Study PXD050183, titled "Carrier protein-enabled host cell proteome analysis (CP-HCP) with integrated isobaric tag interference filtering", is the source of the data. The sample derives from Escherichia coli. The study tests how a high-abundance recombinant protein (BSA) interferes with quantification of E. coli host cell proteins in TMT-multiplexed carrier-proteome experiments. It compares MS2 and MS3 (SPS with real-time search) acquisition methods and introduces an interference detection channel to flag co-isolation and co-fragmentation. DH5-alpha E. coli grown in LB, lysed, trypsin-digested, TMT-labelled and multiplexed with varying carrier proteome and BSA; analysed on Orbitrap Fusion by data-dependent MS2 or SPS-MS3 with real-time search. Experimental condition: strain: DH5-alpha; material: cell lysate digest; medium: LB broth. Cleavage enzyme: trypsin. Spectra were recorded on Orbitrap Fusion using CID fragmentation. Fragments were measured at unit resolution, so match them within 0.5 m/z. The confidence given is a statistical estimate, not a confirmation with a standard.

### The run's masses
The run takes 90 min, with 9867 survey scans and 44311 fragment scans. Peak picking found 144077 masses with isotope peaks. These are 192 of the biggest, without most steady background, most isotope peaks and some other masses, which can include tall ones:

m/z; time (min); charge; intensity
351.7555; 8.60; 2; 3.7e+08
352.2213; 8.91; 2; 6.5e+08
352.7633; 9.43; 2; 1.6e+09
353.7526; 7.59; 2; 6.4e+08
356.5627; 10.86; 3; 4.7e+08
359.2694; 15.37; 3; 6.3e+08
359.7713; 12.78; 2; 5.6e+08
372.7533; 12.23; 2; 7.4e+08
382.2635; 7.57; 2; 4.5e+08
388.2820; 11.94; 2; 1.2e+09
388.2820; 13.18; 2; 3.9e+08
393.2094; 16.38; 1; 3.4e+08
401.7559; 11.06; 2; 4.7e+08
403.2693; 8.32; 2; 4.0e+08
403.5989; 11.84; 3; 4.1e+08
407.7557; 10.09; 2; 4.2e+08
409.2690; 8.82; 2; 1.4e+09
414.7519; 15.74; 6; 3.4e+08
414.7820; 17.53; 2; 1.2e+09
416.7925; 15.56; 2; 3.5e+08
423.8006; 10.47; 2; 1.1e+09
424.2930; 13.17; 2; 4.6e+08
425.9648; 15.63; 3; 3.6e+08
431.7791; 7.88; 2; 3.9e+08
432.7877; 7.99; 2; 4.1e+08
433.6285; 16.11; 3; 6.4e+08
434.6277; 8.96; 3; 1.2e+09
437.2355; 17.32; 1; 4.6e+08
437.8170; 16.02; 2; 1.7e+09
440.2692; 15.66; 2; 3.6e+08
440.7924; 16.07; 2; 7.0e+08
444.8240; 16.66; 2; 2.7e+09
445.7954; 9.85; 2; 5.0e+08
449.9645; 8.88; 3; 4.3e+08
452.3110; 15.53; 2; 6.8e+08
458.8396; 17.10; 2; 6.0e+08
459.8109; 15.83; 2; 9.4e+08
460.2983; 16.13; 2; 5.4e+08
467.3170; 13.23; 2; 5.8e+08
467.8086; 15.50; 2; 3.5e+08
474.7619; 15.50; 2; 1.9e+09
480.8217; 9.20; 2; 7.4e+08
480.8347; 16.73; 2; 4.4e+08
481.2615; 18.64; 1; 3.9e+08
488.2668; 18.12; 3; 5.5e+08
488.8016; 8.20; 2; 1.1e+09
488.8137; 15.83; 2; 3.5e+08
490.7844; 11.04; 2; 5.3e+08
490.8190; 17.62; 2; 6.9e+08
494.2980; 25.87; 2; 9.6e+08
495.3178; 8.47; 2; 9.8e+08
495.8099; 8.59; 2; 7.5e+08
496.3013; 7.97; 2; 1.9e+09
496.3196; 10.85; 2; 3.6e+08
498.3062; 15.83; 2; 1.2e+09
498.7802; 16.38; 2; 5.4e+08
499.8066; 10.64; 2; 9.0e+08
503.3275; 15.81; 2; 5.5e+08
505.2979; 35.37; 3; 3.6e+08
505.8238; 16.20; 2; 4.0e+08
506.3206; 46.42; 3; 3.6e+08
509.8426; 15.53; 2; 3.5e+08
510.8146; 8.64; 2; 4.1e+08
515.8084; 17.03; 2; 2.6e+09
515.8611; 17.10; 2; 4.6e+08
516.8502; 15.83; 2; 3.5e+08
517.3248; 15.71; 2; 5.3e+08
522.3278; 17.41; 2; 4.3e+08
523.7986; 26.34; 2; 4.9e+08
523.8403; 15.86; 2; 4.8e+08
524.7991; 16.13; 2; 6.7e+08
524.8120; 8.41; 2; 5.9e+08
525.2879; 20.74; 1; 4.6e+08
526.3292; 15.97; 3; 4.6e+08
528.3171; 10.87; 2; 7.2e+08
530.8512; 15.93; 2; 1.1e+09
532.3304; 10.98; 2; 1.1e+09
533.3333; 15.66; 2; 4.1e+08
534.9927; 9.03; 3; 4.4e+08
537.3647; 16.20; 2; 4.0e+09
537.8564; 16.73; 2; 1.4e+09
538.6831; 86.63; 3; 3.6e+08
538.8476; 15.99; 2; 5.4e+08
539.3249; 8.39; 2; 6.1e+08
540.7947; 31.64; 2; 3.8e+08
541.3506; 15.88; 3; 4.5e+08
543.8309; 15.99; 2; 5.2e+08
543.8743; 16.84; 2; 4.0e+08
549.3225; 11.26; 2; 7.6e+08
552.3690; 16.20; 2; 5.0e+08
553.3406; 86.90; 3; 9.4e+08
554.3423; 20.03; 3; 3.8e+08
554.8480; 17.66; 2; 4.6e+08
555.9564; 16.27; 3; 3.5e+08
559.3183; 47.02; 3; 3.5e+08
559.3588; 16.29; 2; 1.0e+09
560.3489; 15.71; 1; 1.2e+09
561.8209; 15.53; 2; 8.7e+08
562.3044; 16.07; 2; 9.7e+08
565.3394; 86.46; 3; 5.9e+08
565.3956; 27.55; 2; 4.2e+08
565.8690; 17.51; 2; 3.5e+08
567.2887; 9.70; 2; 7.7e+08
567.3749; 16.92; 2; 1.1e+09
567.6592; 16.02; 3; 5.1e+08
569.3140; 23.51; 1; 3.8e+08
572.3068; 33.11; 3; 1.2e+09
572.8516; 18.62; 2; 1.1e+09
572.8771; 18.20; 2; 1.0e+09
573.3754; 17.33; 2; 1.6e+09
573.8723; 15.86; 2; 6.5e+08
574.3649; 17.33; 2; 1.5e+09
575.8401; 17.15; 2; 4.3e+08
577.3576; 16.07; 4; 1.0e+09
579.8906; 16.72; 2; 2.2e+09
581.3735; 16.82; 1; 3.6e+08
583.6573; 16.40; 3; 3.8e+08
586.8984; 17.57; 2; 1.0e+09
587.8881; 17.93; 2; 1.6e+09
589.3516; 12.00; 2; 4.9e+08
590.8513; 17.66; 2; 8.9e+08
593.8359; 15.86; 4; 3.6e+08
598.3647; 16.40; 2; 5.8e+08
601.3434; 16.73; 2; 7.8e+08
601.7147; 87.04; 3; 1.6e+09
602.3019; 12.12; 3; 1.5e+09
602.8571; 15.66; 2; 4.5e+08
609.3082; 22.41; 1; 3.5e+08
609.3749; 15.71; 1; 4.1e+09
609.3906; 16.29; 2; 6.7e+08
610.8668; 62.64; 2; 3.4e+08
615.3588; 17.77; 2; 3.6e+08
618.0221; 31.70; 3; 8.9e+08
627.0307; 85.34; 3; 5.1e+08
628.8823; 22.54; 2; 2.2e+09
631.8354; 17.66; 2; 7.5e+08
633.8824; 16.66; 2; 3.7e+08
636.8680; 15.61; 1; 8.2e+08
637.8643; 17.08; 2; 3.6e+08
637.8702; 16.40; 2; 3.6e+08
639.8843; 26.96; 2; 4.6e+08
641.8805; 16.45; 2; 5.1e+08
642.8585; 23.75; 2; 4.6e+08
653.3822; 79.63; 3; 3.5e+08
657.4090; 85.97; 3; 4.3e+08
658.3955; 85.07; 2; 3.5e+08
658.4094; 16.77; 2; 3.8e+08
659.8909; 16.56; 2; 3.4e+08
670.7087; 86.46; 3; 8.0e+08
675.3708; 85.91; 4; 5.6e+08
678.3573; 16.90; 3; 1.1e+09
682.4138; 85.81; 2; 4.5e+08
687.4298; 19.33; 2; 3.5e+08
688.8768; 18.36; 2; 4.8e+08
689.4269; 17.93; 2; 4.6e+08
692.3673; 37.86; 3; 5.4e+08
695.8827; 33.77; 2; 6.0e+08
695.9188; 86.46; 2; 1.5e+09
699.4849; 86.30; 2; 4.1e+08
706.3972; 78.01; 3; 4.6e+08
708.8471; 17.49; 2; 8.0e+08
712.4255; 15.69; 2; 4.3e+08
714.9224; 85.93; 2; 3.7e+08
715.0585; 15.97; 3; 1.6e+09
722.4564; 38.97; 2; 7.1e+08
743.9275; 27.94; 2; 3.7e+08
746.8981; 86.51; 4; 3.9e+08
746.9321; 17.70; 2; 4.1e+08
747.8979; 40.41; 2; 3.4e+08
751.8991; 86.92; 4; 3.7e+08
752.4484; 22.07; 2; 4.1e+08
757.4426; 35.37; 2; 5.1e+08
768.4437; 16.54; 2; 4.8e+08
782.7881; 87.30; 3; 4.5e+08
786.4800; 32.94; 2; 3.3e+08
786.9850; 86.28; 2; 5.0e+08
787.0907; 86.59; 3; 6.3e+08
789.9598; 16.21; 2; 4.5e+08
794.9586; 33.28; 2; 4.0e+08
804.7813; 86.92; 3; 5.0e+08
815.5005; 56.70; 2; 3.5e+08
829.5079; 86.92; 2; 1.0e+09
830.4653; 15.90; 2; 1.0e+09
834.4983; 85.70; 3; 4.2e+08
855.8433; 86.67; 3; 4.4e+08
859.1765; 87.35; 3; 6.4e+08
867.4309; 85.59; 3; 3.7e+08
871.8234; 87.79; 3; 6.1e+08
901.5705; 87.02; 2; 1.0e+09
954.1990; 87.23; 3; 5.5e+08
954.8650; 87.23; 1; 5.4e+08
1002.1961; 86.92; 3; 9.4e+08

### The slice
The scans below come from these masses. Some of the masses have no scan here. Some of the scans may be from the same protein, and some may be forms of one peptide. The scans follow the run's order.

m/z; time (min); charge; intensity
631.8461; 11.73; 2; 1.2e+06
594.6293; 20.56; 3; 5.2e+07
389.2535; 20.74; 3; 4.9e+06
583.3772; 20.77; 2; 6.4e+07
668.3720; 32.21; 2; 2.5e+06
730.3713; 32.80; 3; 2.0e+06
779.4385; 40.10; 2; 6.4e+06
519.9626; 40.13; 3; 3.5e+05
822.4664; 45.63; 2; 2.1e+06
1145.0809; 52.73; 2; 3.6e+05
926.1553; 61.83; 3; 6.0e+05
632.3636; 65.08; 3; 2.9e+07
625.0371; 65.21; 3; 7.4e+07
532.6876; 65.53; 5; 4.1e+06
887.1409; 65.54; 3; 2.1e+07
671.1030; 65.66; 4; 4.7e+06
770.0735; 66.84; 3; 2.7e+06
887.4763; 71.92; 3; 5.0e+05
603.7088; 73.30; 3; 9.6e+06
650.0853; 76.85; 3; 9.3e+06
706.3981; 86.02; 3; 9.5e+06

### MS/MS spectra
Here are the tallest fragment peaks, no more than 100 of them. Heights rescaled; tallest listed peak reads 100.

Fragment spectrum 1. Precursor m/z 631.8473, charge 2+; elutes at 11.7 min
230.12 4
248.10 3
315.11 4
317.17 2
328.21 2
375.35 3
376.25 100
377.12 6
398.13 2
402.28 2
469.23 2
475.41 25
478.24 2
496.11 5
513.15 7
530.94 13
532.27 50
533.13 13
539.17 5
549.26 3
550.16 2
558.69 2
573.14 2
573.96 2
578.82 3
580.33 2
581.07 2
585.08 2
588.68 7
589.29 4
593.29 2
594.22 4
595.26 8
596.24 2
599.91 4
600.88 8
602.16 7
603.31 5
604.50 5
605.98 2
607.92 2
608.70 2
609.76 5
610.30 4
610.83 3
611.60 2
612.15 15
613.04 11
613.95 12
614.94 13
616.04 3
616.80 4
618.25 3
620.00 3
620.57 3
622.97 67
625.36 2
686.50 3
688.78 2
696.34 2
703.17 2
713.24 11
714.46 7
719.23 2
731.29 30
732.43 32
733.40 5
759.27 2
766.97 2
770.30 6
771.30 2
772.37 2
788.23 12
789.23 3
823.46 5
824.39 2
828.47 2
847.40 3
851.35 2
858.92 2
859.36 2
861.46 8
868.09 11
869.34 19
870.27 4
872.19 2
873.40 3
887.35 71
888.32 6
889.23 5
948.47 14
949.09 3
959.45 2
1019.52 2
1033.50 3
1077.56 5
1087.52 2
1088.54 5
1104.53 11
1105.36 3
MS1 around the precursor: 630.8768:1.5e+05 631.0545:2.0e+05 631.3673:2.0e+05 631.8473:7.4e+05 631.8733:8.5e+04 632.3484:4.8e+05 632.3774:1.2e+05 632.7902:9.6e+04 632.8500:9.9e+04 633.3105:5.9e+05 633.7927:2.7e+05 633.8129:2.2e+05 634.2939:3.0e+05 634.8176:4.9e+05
Best candidate: GQESEVTGVK(+229.16)
Probability correct: 99%
Protein: Elongation factor G (fusA, P0A6N0)
What each peak is:
  315.11 b3
  376.25 y1
  377.12 y1 13C
  475.41 y2
  513.15 b5-H2O
  532.27 y3
  533.13 y3 13C
  612.15 b6-H2O
  622.97 prec-H2O^2
  713.24 b7-H2O
  731.29 b7
  732.43 y5
  733.40 y5 13C
  770.30 b8-H2O
  788.23 b8
  789.23 b8 13C
  861.46 y6
  869.34 b9-H2O
  887.35 b9
  888.32 b9 13C
  948.47 y7
  1077.56 y8

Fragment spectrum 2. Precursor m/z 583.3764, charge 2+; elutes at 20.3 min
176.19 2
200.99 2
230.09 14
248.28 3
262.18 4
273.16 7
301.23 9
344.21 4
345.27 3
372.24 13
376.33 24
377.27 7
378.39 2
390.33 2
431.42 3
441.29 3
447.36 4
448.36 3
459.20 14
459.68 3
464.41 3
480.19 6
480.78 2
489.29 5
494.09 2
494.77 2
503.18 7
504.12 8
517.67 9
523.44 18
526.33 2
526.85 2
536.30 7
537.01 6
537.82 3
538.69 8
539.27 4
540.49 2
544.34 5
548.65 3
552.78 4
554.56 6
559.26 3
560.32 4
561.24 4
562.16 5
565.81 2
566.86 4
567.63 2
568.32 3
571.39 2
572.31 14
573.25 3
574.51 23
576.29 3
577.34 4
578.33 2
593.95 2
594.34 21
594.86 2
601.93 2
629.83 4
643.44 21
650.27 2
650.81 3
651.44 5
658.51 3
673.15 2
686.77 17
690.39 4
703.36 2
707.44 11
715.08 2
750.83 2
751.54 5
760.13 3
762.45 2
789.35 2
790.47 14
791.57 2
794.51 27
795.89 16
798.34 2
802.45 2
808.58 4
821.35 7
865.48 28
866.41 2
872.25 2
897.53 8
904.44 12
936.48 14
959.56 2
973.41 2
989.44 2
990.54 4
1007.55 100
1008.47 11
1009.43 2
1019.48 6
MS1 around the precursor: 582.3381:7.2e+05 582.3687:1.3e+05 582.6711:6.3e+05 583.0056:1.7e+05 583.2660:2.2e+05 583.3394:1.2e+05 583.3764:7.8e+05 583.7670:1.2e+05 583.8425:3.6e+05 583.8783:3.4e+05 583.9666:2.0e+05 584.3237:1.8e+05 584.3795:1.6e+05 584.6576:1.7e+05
Best candidate: (+229.16)-AASIAFK(+229.16)
Probability correct: 99%
Protein: Elongation factor G (fusA, P0A6N0)
What each peak is:
  273.16 a1
  301.23 b1
  344.21 a2
  372.24 b2
  376.33 y1
  377.27 y1 13C
  441.29 b3-H2O
  459.20 b3
  523.44 y2
  572.31 b4
  573.25 b4 13C
  574.51 prec-H2O^2
  577.34 y3-NH3
  594.34 y3
  643.44 b5
  707.44 y4
  790.47 b6
  791.57 b6 13C
  794.51 y5
  865.48 y6
  866.41 y6 13C

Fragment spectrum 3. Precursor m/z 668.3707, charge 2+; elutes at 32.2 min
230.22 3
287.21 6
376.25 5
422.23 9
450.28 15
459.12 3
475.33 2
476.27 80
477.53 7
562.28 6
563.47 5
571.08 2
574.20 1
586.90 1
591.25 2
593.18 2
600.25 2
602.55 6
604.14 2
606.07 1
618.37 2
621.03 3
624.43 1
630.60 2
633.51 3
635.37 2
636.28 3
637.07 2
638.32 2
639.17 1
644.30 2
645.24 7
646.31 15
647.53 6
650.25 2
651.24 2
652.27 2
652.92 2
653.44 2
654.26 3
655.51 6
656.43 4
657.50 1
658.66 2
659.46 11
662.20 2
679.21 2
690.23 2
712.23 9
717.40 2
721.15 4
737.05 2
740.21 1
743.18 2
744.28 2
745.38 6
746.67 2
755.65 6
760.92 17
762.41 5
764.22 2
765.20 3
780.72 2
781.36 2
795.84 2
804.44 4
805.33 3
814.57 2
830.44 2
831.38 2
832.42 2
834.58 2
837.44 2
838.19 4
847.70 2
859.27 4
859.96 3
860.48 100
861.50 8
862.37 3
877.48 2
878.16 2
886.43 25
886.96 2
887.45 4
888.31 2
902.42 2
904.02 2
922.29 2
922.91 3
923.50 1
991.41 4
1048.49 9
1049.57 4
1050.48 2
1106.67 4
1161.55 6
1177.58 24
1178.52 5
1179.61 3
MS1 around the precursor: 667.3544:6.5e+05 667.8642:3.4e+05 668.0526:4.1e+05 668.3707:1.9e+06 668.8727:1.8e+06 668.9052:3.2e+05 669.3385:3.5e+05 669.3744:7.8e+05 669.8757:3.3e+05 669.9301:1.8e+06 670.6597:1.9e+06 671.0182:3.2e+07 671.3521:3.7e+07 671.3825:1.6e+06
Best candidate: (+229.16)-GYPVVDMGIR
Probability correct: 99%
Protein: Elongation factor G (fusA, P0A6N0)
What each peak is:
  287.21 b1
  422.23 a2
  450.28 b2
  459.12 y4-NH3
  476.27 y4
  591.25 y5
  618.37 a4
  646.31 b4
  659.46 prec-H2O^2
  745.38 b5
  860.48 b6
  861.50 b6 13C
  886.43 y8
  991.41 b7
  1048.49 b8
  1161.55 b9

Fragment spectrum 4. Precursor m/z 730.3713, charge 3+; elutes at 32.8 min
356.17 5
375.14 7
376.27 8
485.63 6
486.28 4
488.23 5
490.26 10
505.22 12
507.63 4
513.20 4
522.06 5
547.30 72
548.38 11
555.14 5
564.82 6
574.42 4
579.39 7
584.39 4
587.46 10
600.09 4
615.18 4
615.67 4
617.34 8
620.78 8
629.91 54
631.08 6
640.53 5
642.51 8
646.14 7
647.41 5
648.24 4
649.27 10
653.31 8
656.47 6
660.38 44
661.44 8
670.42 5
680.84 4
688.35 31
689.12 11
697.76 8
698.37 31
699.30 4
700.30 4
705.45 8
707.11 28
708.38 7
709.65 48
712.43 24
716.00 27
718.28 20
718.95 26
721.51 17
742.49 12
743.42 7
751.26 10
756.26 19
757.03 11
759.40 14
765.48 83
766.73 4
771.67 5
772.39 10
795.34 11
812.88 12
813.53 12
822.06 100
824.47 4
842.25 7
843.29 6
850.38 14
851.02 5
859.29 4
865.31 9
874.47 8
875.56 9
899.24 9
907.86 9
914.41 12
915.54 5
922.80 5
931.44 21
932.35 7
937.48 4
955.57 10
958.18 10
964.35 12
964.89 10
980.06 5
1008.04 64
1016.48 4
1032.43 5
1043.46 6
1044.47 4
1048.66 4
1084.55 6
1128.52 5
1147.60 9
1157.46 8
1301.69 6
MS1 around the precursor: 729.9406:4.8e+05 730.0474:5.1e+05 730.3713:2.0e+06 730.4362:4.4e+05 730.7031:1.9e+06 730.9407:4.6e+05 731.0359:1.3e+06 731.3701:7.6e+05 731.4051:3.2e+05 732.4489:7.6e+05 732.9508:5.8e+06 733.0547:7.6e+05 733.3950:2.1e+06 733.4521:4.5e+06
Best candidate: (+229.16)-EVETPEENTGDVIGDLSR
Probability correct: 99%
Protein: Elongation factor G (fusA, P0A6N0)
What each peak is:
  375.14 y3
  490.26 y4
  547.30 y5
  548.38 y5 13C
  629.91 b9^2
  649.27 b10-H2O^2
  660.38 y6
  661.44 y6 13C
  688.35 b4
  716.00 b11^2
  751.26 y14^2
  759.40 y7
  765.48 b12^2
  812.88 b13-H2O^2
  822.06 b13^2
  850.38 b14^2
  874.47 y8
  907.86 b15^2
  914.41 b6
  915.54 b6 13C
  931.44 y9
  932.35 y9 13C
  955.57 b16-H2O^2
  964.35 b16^2
  1008.04 b17^2
  1032.43 y10
  1043.46 b7
  1044.47 b7 13C
  1157.46 b8

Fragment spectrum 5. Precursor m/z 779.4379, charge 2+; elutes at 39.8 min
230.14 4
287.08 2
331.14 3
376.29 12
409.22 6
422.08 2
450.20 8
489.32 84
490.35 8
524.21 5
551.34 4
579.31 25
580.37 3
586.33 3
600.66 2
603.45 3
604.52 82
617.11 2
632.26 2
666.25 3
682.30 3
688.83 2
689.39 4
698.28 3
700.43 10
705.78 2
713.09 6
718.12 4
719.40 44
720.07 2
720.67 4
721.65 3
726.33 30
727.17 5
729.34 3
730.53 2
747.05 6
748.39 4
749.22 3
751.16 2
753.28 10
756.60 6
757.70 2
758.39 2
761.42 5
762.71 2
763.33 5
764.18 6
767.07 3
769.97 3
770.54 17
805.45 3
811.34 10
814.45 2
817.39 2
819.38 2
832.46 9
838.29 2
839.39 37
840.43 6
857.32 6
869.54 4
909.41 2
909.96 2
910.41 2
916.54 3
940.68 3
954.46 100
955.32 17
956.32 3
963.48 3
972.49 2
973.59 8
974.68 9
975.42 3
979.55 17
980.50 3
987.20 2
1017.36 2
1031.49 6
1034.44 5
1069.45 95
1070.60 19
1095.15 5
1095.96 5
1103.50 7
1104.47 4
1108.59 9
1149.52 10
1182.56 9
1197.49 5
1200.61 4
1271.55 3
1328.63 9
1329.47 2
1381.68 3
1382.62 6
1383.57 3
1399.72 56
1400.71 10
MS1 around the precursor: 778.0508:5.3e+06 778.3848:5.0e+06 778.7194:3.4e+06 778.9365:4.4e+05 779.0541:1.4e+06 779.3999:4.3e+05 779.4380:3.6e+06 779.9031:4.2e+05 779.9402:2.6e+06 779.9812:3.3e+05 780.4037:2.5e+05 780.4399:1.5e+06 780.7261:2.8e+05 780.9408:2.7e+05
Best candidate: (+229.16)-GYEFIN(+0.98)DIK(+229.16)
Probability correct: 99%
Protein: Elongation factor G (fusA, P0A6N0)
What each peak is:
  287.08 b1
  376.29 y1
  450.20 b2
  489.32 y2
  551.34 a3
  579.31 b3
  580.37 b3 13C
  586.33 y3-H2O
  604.52 y3
  719.40 y4
  726.33 b4
  727.17 b4 13C
  770.54 prec-H2O^2
  811.34 a5
  814.45 y5-H2O
  832.46 y5
  839.39 b5
  840.43 b5 13C
  954.46 b6
  955.32 b6 13C
  979.55 y6
  980.50 y6 13C
  1069.45 b7
  1070.60 b7 13C
  1108.59 y7
  1182.56 b8

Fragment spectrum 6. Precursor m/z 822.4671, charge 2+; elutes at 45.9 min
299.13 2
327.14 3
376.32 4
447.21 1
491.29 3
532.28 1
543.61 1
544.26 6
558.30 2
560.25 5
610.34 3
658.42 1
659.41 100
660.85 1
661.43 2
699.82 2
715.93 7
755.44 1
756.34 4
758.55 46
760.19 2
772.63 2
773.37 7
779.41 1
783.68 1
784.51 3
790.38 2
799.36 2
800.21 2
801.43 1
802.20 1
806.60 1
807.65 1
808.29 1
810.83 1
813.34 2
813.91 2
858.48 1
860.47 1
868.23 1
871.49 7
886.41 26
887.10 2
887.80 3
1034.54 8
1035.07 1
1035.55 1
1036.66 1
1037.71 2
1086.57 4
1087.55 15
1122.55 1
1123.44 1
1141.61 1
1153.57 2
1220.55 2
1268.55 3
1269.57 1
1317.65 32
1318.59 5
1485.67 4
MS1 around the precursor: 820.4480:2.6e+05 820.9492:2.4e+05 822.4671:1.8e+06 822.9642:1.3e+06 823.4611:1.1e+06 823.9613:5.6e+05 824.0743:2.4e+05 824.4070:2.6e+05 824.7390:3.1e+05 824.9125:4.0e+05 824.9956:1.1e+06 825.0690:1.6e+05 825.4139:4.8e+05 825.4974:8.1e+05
Best candidate: GGVIPGEYIPAVDK(+229.16)
Probability correct: 99%
Protein: Elongation factor G (fusA, P0A6N0)
What each peak is:
  327.14 b4
  376.32 y1
  491.29 y2
  610.34 b7
  659.41 y10^2
  715.93 y11^2
  758.55 y5
  773.37 b8
  813.34 prec-H2O^2
  871.49 y6
  886.41 b9
  1034.54 y7
  1153.57 b12
  1268.55 b13
  1269.57 b13 13C
  1317.65 y10
  1318.59 y10 13C

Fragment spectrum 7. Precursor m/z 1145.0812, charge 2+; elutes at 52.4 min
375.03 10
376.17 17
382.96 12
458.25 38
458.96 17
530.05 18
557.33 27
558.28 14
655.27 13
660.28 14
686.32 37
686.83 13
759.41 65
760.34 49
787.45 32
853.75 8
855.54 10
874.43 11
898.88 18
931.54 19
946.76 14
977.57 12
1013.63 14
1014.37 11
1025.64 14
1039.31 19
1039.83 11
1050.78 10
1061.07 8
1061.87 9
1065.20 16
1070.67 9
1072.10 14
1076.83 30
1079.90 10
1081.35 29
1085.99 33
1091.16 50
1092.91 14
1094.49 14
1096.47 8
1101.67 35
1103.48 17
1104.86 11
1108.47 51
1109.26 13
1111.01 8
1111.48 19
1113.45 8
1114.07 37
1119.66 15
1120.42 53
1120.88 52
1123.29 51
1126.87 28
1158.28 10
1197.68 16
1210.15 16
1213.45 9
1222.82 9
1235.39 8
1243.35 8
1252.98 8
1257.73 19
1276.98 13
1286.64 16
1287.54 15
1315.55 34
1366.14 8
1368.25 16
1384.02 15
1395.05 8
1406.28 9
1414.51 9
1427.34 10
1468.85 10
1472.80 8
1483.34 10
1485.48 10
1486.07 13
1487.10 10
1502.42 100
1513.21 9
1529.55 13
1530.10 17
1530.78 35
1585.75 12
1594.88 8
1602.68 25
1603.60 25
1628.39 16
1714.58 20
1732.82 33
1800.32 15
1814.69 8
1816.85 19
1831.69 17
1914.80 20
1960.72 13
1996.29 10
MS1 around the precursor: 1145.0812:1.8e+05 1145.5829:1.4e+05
Against scan 4, this peptide measures about 100.06 Da heavier. Recurring here: scan 4's y3, y6, y7, y8 and y9. Moved by the same mass: that scan's b8 to 1257.73 (b9 here).
Best candidate: (+229.16)-VEVETPEEN(+0.98)TGDVIGDLSR
Probability correct: 95%
Protein: Elongation factor G (fusA, P0A6N0)
What each peak is:
  375.03 y3
  458.25 b2
  557.33 b3
  660.28 y6
  686.32 b4
  759.41 y7
  787.45 b5
  874.43 y8
  931.54 y9
  1013.63 b7
  1257.73 b9
  1502.42 y14
  1530.78 b12
  1585.75 y15-H2O
  1732.82 y16
  1814.69 y17-NH3
  1831.69 y17
  1914.80 b16
  1960.72 y18

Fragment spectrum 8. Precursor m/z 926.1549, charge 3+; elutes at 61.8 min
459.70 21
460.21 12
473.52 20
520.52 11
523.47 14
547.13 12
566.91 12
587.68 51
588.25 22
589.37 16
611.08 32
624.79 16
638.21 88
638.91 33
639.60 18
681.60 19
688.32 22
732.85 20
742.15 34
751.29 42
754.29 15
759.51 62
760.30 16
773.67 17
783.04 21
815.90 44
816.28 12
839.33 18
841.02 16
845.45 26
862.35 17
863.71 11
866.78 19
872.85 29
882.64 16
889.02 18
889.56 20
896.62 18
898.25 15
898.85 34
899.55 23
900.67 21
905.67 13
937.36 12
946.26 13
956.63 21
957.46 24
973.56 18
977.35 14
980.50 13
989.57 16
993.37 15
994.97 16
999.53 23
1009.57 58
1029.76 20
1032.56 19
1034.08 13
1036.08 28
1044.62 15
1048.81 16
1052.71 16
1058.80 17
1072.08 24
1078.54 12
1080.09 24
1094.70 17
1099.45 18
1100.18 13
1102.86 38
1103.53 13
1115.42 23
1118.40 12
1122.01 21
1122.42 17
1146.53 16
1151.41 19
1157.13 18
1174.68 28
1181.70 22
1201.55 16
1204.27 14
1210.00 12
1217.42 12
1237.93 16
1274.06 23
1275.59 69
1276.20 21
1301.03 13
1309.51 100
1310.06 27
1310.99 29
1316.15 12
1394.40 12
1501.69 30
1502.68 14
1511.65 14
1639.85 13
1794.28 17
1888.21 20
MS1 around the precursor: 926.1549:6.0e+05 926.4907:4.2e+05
Relative to scan 4, the neutral mass is about 587.35 Da heavier. Shared peaks include scan 4's y5, y7, y10 and y14^2. Shifted by that mass, divided by the ion's charge: that scan's b11^2 to 1009.57 (b14^2 here), b13^2 to 1115.42 (b16^2 here), b15^2 to 1201.55 (b18^2 here).
Best candidate: (+229.16)-MK(+229.16)VEVETPEENTGDVIGDLSR
Probability correct: 99%
Protein: Elongation factor G (fusA, P0A6N0)
What each peak is:
  523.47 b5^2
  547.13 y5
  587.68 b6^2
  638.21 y12^2
  751.29 y14^2
  759.51 y7
  815.90 b10^2
  866.78 y16^2
  872.85 b11^2
  980.50 y18^2
  1009.57 b14^2
  1032.56 y10
  1115.42 b16^2
  1146.53 y11
  1174.68 b6
  1201.55 b18^2
  1275.59 y12 or b7
  1501.69 y14 or b9

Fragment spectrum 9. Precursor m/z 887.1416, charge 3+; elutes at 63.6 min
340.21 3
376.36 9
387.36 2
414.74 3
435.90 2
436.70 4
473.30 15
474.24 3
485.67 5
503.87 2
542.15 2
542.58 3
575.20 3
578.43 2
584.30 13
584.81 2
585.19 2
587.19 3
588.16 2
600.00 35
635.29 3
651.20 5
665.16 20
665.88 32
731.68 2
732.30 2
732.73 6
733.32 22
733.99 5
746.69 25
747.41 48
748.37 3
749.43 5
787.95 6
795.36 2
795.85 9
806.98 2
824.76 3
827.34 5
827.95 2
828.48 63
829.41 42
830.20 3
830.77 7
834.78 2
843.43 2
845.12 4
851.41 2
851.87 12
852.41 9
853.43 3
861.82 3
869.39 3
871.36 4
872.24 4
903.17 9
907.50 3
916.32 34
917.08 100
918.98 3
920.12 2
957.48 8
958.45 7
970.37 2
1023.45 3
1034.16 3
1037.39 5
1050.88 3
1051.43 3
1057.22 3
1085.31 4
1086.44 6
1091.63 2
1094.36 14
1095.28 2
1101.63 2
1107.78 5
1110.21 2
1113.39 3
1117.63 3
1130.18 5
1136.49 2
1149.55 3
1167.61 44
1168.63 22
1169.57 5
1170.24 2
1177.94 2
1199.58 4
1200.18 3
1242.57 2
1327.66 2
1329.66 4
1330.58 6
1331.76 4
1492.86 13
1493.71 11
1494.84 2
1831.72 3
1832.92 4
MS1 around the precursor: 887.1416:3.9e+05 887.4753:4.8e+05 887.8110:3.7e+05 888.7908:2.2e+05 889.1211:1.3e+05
Best candidate: (+229.16)-GQYGHVVIDMYPLEPGSNPK(+229.16)
Probability correct: 99%
Protein: Elongation factor G (fusA, P0A6N0)
What each peak is:
  376.36 y1
  414.74 y6^2
  473.30 y2
  474.24 y2 13C
  578.43 b3
  584.30 y9^2
  600.00 b9^2
  635.29 b4
  665.16 b10^2
  746.69 b11^2
  795.85 b12^2
  828.48 y6
  829.41 y6 13C
  851.87 b13^2
  871.36 b6
  916.32 b14^2
  957.48 y7
  1094.36 b18^2
  1167.61 y9
  1168.63 y9 13C
  1329.66 b10
  1492.86 b11
  1493.71 b11 13C

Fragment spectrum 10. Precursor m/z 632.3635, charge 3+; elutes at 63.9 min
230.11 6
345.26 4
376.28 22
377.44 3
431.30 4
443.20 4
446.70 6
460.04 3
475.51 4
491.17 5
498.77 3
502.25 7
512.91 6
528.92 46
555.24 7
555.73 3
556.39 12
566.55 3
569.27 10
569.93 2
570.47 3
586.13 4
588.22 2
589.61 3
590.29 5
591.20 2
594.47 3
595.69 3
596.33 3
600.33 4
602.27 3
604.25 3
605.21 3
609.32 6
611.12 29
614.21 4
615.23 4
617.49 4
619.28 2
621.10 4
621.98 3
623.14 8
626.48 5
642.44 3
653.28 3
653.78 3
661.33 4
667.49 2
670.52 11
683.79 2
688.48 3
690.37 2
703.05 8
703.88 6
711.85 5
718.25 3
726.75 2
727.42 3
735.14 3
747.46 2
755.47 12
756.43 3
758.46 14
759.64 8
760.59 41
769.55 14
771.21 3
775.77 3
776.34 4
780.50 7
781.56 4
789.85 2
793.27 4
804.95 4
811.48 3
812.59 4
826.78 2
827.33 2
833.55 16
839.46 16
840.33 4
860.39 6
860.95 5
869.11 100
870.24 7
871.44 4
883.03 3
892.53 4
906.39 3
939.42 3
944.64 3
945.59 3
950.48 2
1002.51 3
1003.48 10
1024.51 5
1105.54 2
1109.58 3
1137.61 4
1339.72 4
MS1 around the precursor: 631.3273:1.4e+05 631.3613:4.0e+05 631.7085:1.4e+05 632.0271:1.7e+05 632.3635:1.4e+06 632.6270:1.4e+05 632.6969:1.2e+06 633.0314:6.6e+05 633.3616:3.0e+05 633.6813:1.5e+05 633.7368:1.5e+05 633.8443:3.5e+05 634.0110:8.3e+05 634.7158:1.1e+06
Best candidate: no confident match

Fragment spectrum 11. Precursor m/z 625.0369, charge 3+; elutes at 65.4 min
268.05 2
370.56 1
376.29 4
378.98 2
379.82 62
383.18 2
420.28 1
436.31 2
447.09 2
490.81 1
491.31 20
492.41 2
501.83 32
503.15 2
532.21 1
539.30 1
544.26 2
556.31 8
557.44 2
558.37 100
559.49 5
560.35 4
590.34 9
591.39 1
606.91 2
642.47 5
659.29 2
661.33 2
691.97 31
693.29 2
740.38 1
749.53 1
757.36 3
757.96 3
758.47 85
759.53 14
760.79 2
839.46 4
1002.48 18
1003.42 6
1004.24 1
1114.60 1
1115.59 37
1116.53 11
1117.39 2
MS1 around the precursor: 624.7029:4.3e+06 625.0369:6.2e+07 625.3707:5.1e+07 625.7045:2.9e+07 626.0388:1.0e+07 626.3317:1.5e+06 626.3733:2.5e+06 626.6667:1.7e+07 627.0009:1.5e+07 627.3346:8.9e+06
Against scan 6, this peptide measures about 229.17 Da heavier. The peaks in common include scan 6's y1, y2, y5 and y10^2. Moved by the same mass: scan 6's b4 to 556.31, b7 to 839.46, b8 to 1002.48, b9 to 1115.59.
Best candidate: (+229.16)-GGVIPGEYIPAVDK(+229.16)
Probability correct: 99%
Protein: Elongation factor G (fusA, P0A6N0)
What each peak is:
  376.29 y1
  379.82 y5^2
  436.31 y6^2
  491.31 y2
  492.41 y2 13C
  501.83 b8^2
  556.31 b4
  557.44 b4 13C
  558.37 b9^2
  590.34 y3
  591.39 y3 13C
  606.91 b10^2
  642.47 b11^2
  659.29 y10^2
  661.33 y4
  691.97 b12^2
  758.47 y5
  759.53 y5 13C
  839.46 b7
  1002.48 b8
  1003.42 b8 13C
  1115.59 b9
  1116.53 b9 13C

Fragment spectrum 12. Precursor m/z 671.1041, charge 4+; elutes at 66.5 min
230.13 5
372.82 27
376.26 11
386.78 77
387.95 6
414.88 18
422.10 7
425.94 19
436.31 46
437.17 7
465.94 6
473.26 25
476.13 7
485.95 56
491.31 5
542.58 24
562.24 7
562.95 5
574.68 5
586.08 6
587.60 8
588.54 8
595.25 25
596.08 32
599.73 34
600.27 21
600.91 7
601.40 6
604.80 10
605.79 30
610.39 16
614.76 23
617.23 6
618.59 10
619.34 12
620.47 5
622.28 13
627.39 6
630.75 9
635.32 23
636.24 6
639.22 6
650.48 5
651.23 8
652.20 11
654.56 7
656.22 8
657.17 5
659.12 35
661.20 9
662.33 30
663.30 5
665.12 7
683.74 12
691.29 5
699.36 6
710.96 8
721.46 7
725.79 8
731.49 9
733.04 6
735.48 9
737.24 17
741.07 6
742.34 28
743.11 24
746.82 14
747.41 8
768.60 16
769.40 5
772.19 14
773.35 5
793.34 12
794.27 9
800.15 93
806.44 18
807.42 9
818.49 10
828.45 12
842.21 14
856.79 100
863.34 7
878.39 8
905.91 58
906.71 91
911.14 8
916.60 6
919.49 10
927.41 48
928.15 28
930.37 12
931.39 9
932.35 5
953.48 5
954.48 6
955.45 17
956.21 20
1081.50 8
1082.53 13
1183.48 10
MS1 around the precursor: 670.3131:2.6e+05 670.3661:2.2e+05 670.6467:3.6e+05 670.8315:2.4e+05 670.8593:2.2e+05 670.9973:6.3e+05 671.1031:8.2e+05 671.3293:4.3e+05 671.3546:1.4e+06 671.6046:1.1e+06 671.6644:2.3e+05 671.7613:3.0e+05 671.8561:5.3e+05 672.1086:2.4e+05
Best candidate: unassigned

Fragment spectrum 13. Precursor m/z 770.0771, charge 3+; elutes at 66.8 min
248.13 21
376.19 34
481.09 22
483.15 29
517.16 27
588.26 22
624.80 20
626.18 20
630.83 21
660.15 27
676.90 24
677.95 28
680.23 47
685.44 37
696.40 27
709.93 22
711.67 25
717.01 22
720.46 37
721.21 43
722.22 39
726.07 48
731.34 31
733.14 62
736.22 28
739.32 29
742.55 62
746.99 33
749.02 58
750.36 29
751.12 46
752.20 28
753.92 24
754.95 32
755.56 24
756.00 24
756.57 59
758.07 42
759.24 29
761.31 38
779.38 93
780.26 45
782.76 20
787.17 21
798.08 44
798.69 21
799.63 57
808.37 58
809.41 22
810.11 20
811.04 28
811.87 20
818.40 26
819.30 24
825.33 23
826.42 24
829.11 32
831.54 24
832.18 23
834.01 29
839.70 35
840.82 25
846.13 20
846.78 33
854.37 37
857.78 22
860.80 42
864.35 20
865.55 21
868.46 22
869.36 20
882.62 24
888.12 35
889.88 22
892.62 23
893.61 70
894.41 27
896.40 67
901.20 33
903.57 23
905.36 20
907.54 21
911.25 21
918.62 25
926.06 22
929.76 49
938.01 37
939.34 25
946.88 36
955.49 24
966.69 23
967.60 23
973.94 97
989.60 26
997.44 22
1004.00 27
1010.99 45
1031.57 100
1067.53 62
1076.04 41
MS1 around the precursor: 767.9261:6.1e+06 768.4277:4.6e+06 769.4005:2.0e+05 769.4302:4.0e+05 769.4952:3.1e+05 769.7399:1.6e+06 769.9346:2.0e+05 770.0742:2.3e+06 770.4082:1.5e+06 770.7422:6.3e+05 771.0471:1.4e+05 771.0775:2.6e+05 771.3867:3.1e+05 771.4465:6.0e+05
Best candidate: (+229.16)-IHAEVPLSEM(+15.99)FGYATQLR as its M+1 isotope
Probability correct: 99%
Protein: Elongation factor G (fusA, P0A6N0)
What each peak is:
  517.16 y4
  588.26 y5
  676.90 b10^2
  680.23 b4
  750.36 b11^2
  751.12 y6
  752.20 y6 13C
  779.38 b5
  780.26 b5 13C
  808.37 y7
  809.41 y7 13C
  860.80 b13^2
  896.40 b14^2
  946.88 b15^2
  955.49 y8
  989.60 b7
  1010.99 b16^2
  1067.53 b17^2

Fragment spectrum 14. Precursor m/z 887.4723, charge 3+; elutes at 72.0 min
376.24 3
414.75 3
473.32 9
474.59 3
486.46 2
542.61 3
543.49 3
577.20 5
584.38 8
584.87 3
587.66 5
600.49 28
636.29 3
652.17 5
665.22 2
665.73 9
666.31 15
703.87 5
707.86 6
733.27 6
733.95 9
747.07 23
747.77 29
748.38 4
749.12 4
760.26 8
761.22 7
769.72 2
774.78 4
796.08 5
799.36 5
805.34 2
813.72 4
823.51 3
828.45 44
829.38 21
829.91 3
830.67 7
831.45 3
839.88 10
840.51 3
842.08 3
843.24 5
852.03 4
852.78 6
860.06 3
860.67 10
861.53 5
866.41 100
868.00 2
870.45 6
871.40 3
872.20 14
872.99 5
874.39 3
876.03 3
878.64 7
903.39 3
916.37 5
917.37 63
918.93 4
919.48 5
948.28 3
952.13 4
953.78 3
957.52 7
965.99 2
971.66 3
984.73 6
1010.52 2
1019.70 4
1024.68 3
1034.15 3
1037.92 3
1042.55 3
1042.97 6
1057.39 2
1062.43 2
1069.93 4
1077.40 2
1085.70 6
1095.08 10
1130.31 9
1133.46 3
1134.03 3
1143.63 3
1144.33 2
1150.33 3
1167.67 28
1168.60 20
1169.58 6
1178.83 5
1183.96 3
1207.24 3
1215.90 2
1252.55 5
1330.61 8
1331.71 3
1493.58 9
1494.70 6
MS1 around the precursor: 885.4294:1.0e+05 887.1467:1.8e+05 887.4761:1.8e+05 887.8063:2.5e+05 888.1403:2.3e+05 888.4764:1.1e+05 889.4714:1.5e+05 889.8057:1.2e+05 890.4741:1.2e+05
Relative to scan 9, this peptide measures about 0.99 Da heavier. The peaks in common include scan 9's b9^2, y1, y2, y6, y7, y9 and y9^2.
Best candidate: (+229.16)-GQ(+0.98)YGHVVIDMYPLEPGSNPK(+229.16)
Probability correct: 90%
Protein: Elongation factor G (fusA, P0A6N0)
What each peak is:
  376.24 y1
  473.32 y2
  584.38 y9^2
  600.49 b9^2
  636.29 b4
  665.73 y10^2 or b10^2
  747.77 b11^2
  828.45 y6
  829.38 y6 13C
  872.20 b6
  917.37 b14^2
  957.52 y7
  1167.67 y9
  1168.60 y9 13C
  1330.61 b10 or y10
  1493.58 b11
  1494.70 b11 13C

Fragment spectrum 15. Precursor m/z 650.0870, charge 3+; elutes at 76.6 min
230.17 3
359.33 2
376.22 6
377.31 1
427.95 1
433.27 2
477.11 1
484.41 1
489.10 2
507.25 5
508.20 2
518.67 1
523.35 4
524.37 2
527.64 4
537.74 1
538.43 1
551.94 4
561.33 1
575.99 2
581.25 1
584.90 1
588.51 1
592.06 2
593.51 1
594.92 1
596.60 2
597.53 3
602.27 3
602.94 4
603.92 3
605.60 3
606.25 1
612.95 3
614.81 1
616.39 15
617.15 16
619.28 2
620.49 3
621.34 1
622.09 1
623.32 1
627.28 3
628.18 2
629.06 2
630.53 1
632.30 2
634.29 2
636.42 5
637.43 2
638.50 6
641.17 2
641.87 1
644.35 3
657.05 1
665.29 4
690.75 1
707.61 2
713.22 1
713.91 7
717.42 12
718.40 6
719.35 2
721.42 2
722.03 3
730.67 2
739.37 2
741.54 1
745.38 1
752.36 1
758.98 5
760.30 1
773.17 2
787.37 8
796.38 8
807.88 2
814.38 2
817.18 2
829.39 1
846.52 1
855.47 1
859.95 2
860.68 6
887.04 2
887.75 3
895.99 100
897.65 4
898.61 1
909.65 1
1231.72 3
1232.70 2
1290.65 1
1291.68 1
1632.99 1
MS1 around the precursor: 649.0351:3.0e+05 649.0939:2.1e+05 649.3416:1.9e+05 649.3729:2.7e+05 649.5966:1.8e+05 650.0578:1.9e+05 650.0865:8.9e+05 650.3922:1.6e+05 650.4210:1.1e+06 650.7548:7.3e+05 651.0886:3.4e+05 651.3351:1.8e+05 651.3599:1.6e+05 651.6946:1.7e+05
Best candidate: unidentified

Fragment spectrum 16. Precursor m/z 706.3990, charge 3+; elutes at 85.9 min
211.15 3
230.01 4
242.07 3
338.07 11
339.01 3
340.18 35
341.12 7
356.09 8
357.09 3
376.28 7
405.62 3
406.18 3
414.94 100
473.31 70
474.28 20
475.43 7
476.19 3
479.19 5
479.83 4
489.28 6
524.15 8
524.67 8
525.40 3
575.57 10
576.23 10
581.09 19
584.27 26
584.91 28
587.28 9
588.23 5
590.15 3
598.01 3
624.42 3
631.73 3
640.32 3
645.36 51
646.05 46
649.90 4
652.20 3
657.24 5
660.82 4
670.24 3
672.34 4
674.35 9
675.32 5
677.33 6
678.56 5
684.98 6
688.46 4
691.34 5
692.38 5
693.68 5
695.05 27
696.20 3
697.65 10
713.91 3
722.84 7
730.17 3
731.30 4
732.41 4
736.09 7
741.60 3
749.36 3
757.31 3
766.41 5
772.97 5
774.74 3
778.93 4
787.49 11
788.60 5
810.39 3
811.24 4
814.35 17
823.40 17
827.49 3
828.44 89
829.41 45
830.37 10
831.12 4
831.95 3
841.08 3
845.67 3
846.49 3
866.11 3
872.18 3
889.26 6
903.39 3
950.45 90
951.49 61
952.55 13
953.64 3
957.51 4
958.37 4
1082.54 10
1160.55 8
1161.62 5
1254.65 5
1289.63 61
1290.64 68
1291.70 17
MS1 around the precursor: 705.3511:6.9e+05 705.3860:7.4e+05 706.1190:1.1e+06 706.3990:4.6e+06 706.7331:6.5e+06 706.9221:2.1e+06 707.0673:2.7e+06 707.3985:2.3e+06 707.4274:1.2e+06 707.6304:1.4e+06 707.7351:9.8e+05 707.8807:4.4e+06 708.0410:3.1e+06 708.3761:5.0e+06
Against scan 9, this peptide measures about 542.23 Da lighter. The peaks in common include scan 9's y1, y2, y6, y6^2, y7 and y9^2. Moved by the same mass, divided by the ion's charge: scan 9's b10 to 787.49 (b5 here), b11 to 950.45 (b6 here), b13^2 to 581.09 (b8^2 here), b14^2 to 645.36 (b9^2 here), b18^2 to 823.40 (b13^2 here).
Best candidate: (+229.16)-VVIDMYPLEPGSNPK(+229.16)
Probability correct: 99%
Protein: Elongation factor G (fusA, P0A6N0)
What each peak is:
  376.28 y1
  414.94 y6^2
  473.31 y2
  474.28 y2 13C
  479.19 y7^2
  581.09 b8^2
  584.27 y9^2
  587.28 y3
  588.23 y3 13C
  645.36 b9^2
  674.35 y4
  675.32 y4 13C
  787.49 b5
  788.60 b5 13C
  814.35 b13-H2O^2 or b13-NH3^2
  823.40 b13^2
  828.44 y6
  829.41 y6 13C
  950.45 b6
  951.49 b6 13C
  957.51 y7
  1160.55 b8
  1161.62 b8 13C
  1289.63 b9

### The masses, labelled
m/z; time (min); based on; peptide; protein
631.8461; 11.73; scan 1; GQESEVTGVK(+229.16); fusA
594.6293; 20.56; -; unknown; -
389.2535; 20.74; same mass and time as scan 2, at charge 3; (+229.16)-AASIAFK(+229.16); fusA
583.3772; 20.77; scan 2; (+229.16)-AASIAFK(+229.16); fusA
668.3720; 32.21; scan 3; (+229.16)-GYPVVDMGIR; fusA
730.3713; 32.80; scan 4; (+229.16)-EVETPEENTGDVIGDLSR; fusA
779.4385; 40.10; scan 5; (+229.16)-GYEFIN(+0.98)DIK(+229.16); fusA
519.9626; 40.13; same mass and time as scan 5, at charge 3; (+229.16)-GYEFIN(+0.98)DIK(+229.16); fusA
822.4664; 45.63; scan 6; GGVIPGEYIPAVDK(+229.16); fusA
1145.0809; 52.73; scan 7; (+229.16)-VEVETPEEN(+0.98)TGDVIGDLSR; fusA
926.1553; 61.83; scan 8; (+229.16)-MK(+229.16)VEVETPEENTGDVIGDLSR; fusA
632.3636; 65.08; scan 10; unknown; -
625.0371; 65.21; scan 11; (+229.16)-GGVIPGEYIPAVDK(+229.16); fusA
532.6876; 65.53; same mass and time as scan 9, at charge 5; (+229.16)-GQYGHVVIDMYPLEPGSNPK(+229.16); fusA
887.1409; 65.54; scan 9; (+229.16)-GQYGHVVIDMYPLEPGSNPK(+229.16); fusA
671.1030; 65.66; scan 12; unknown; -
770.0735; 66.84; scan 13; (+229.16)-IHAEVPLSEM(+15.99)FGYATQLR as its M+1 isotope; fusA
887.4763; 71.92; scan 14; (+229.16)-GQ(+0.98)YGHVVIDMYPLEPGSNPK(+229.16); fusA
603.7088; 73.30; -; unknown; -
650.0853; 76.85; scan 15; unknown; -
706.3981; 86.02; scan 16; (+229.16)-VVIDMYPLEPGSNPK(+229.16); fusA

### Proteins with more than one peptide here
- Scans 1, 2, 3, 4, 5, 6, 7, 8, 9, 11, 13, 14 and 16: 11 peptides of Elongation factor G (fusA, P0A6N0). These scans cover residues 513-555, 568-577, 596-602, 617-637 and 644-671 of its 704 residues.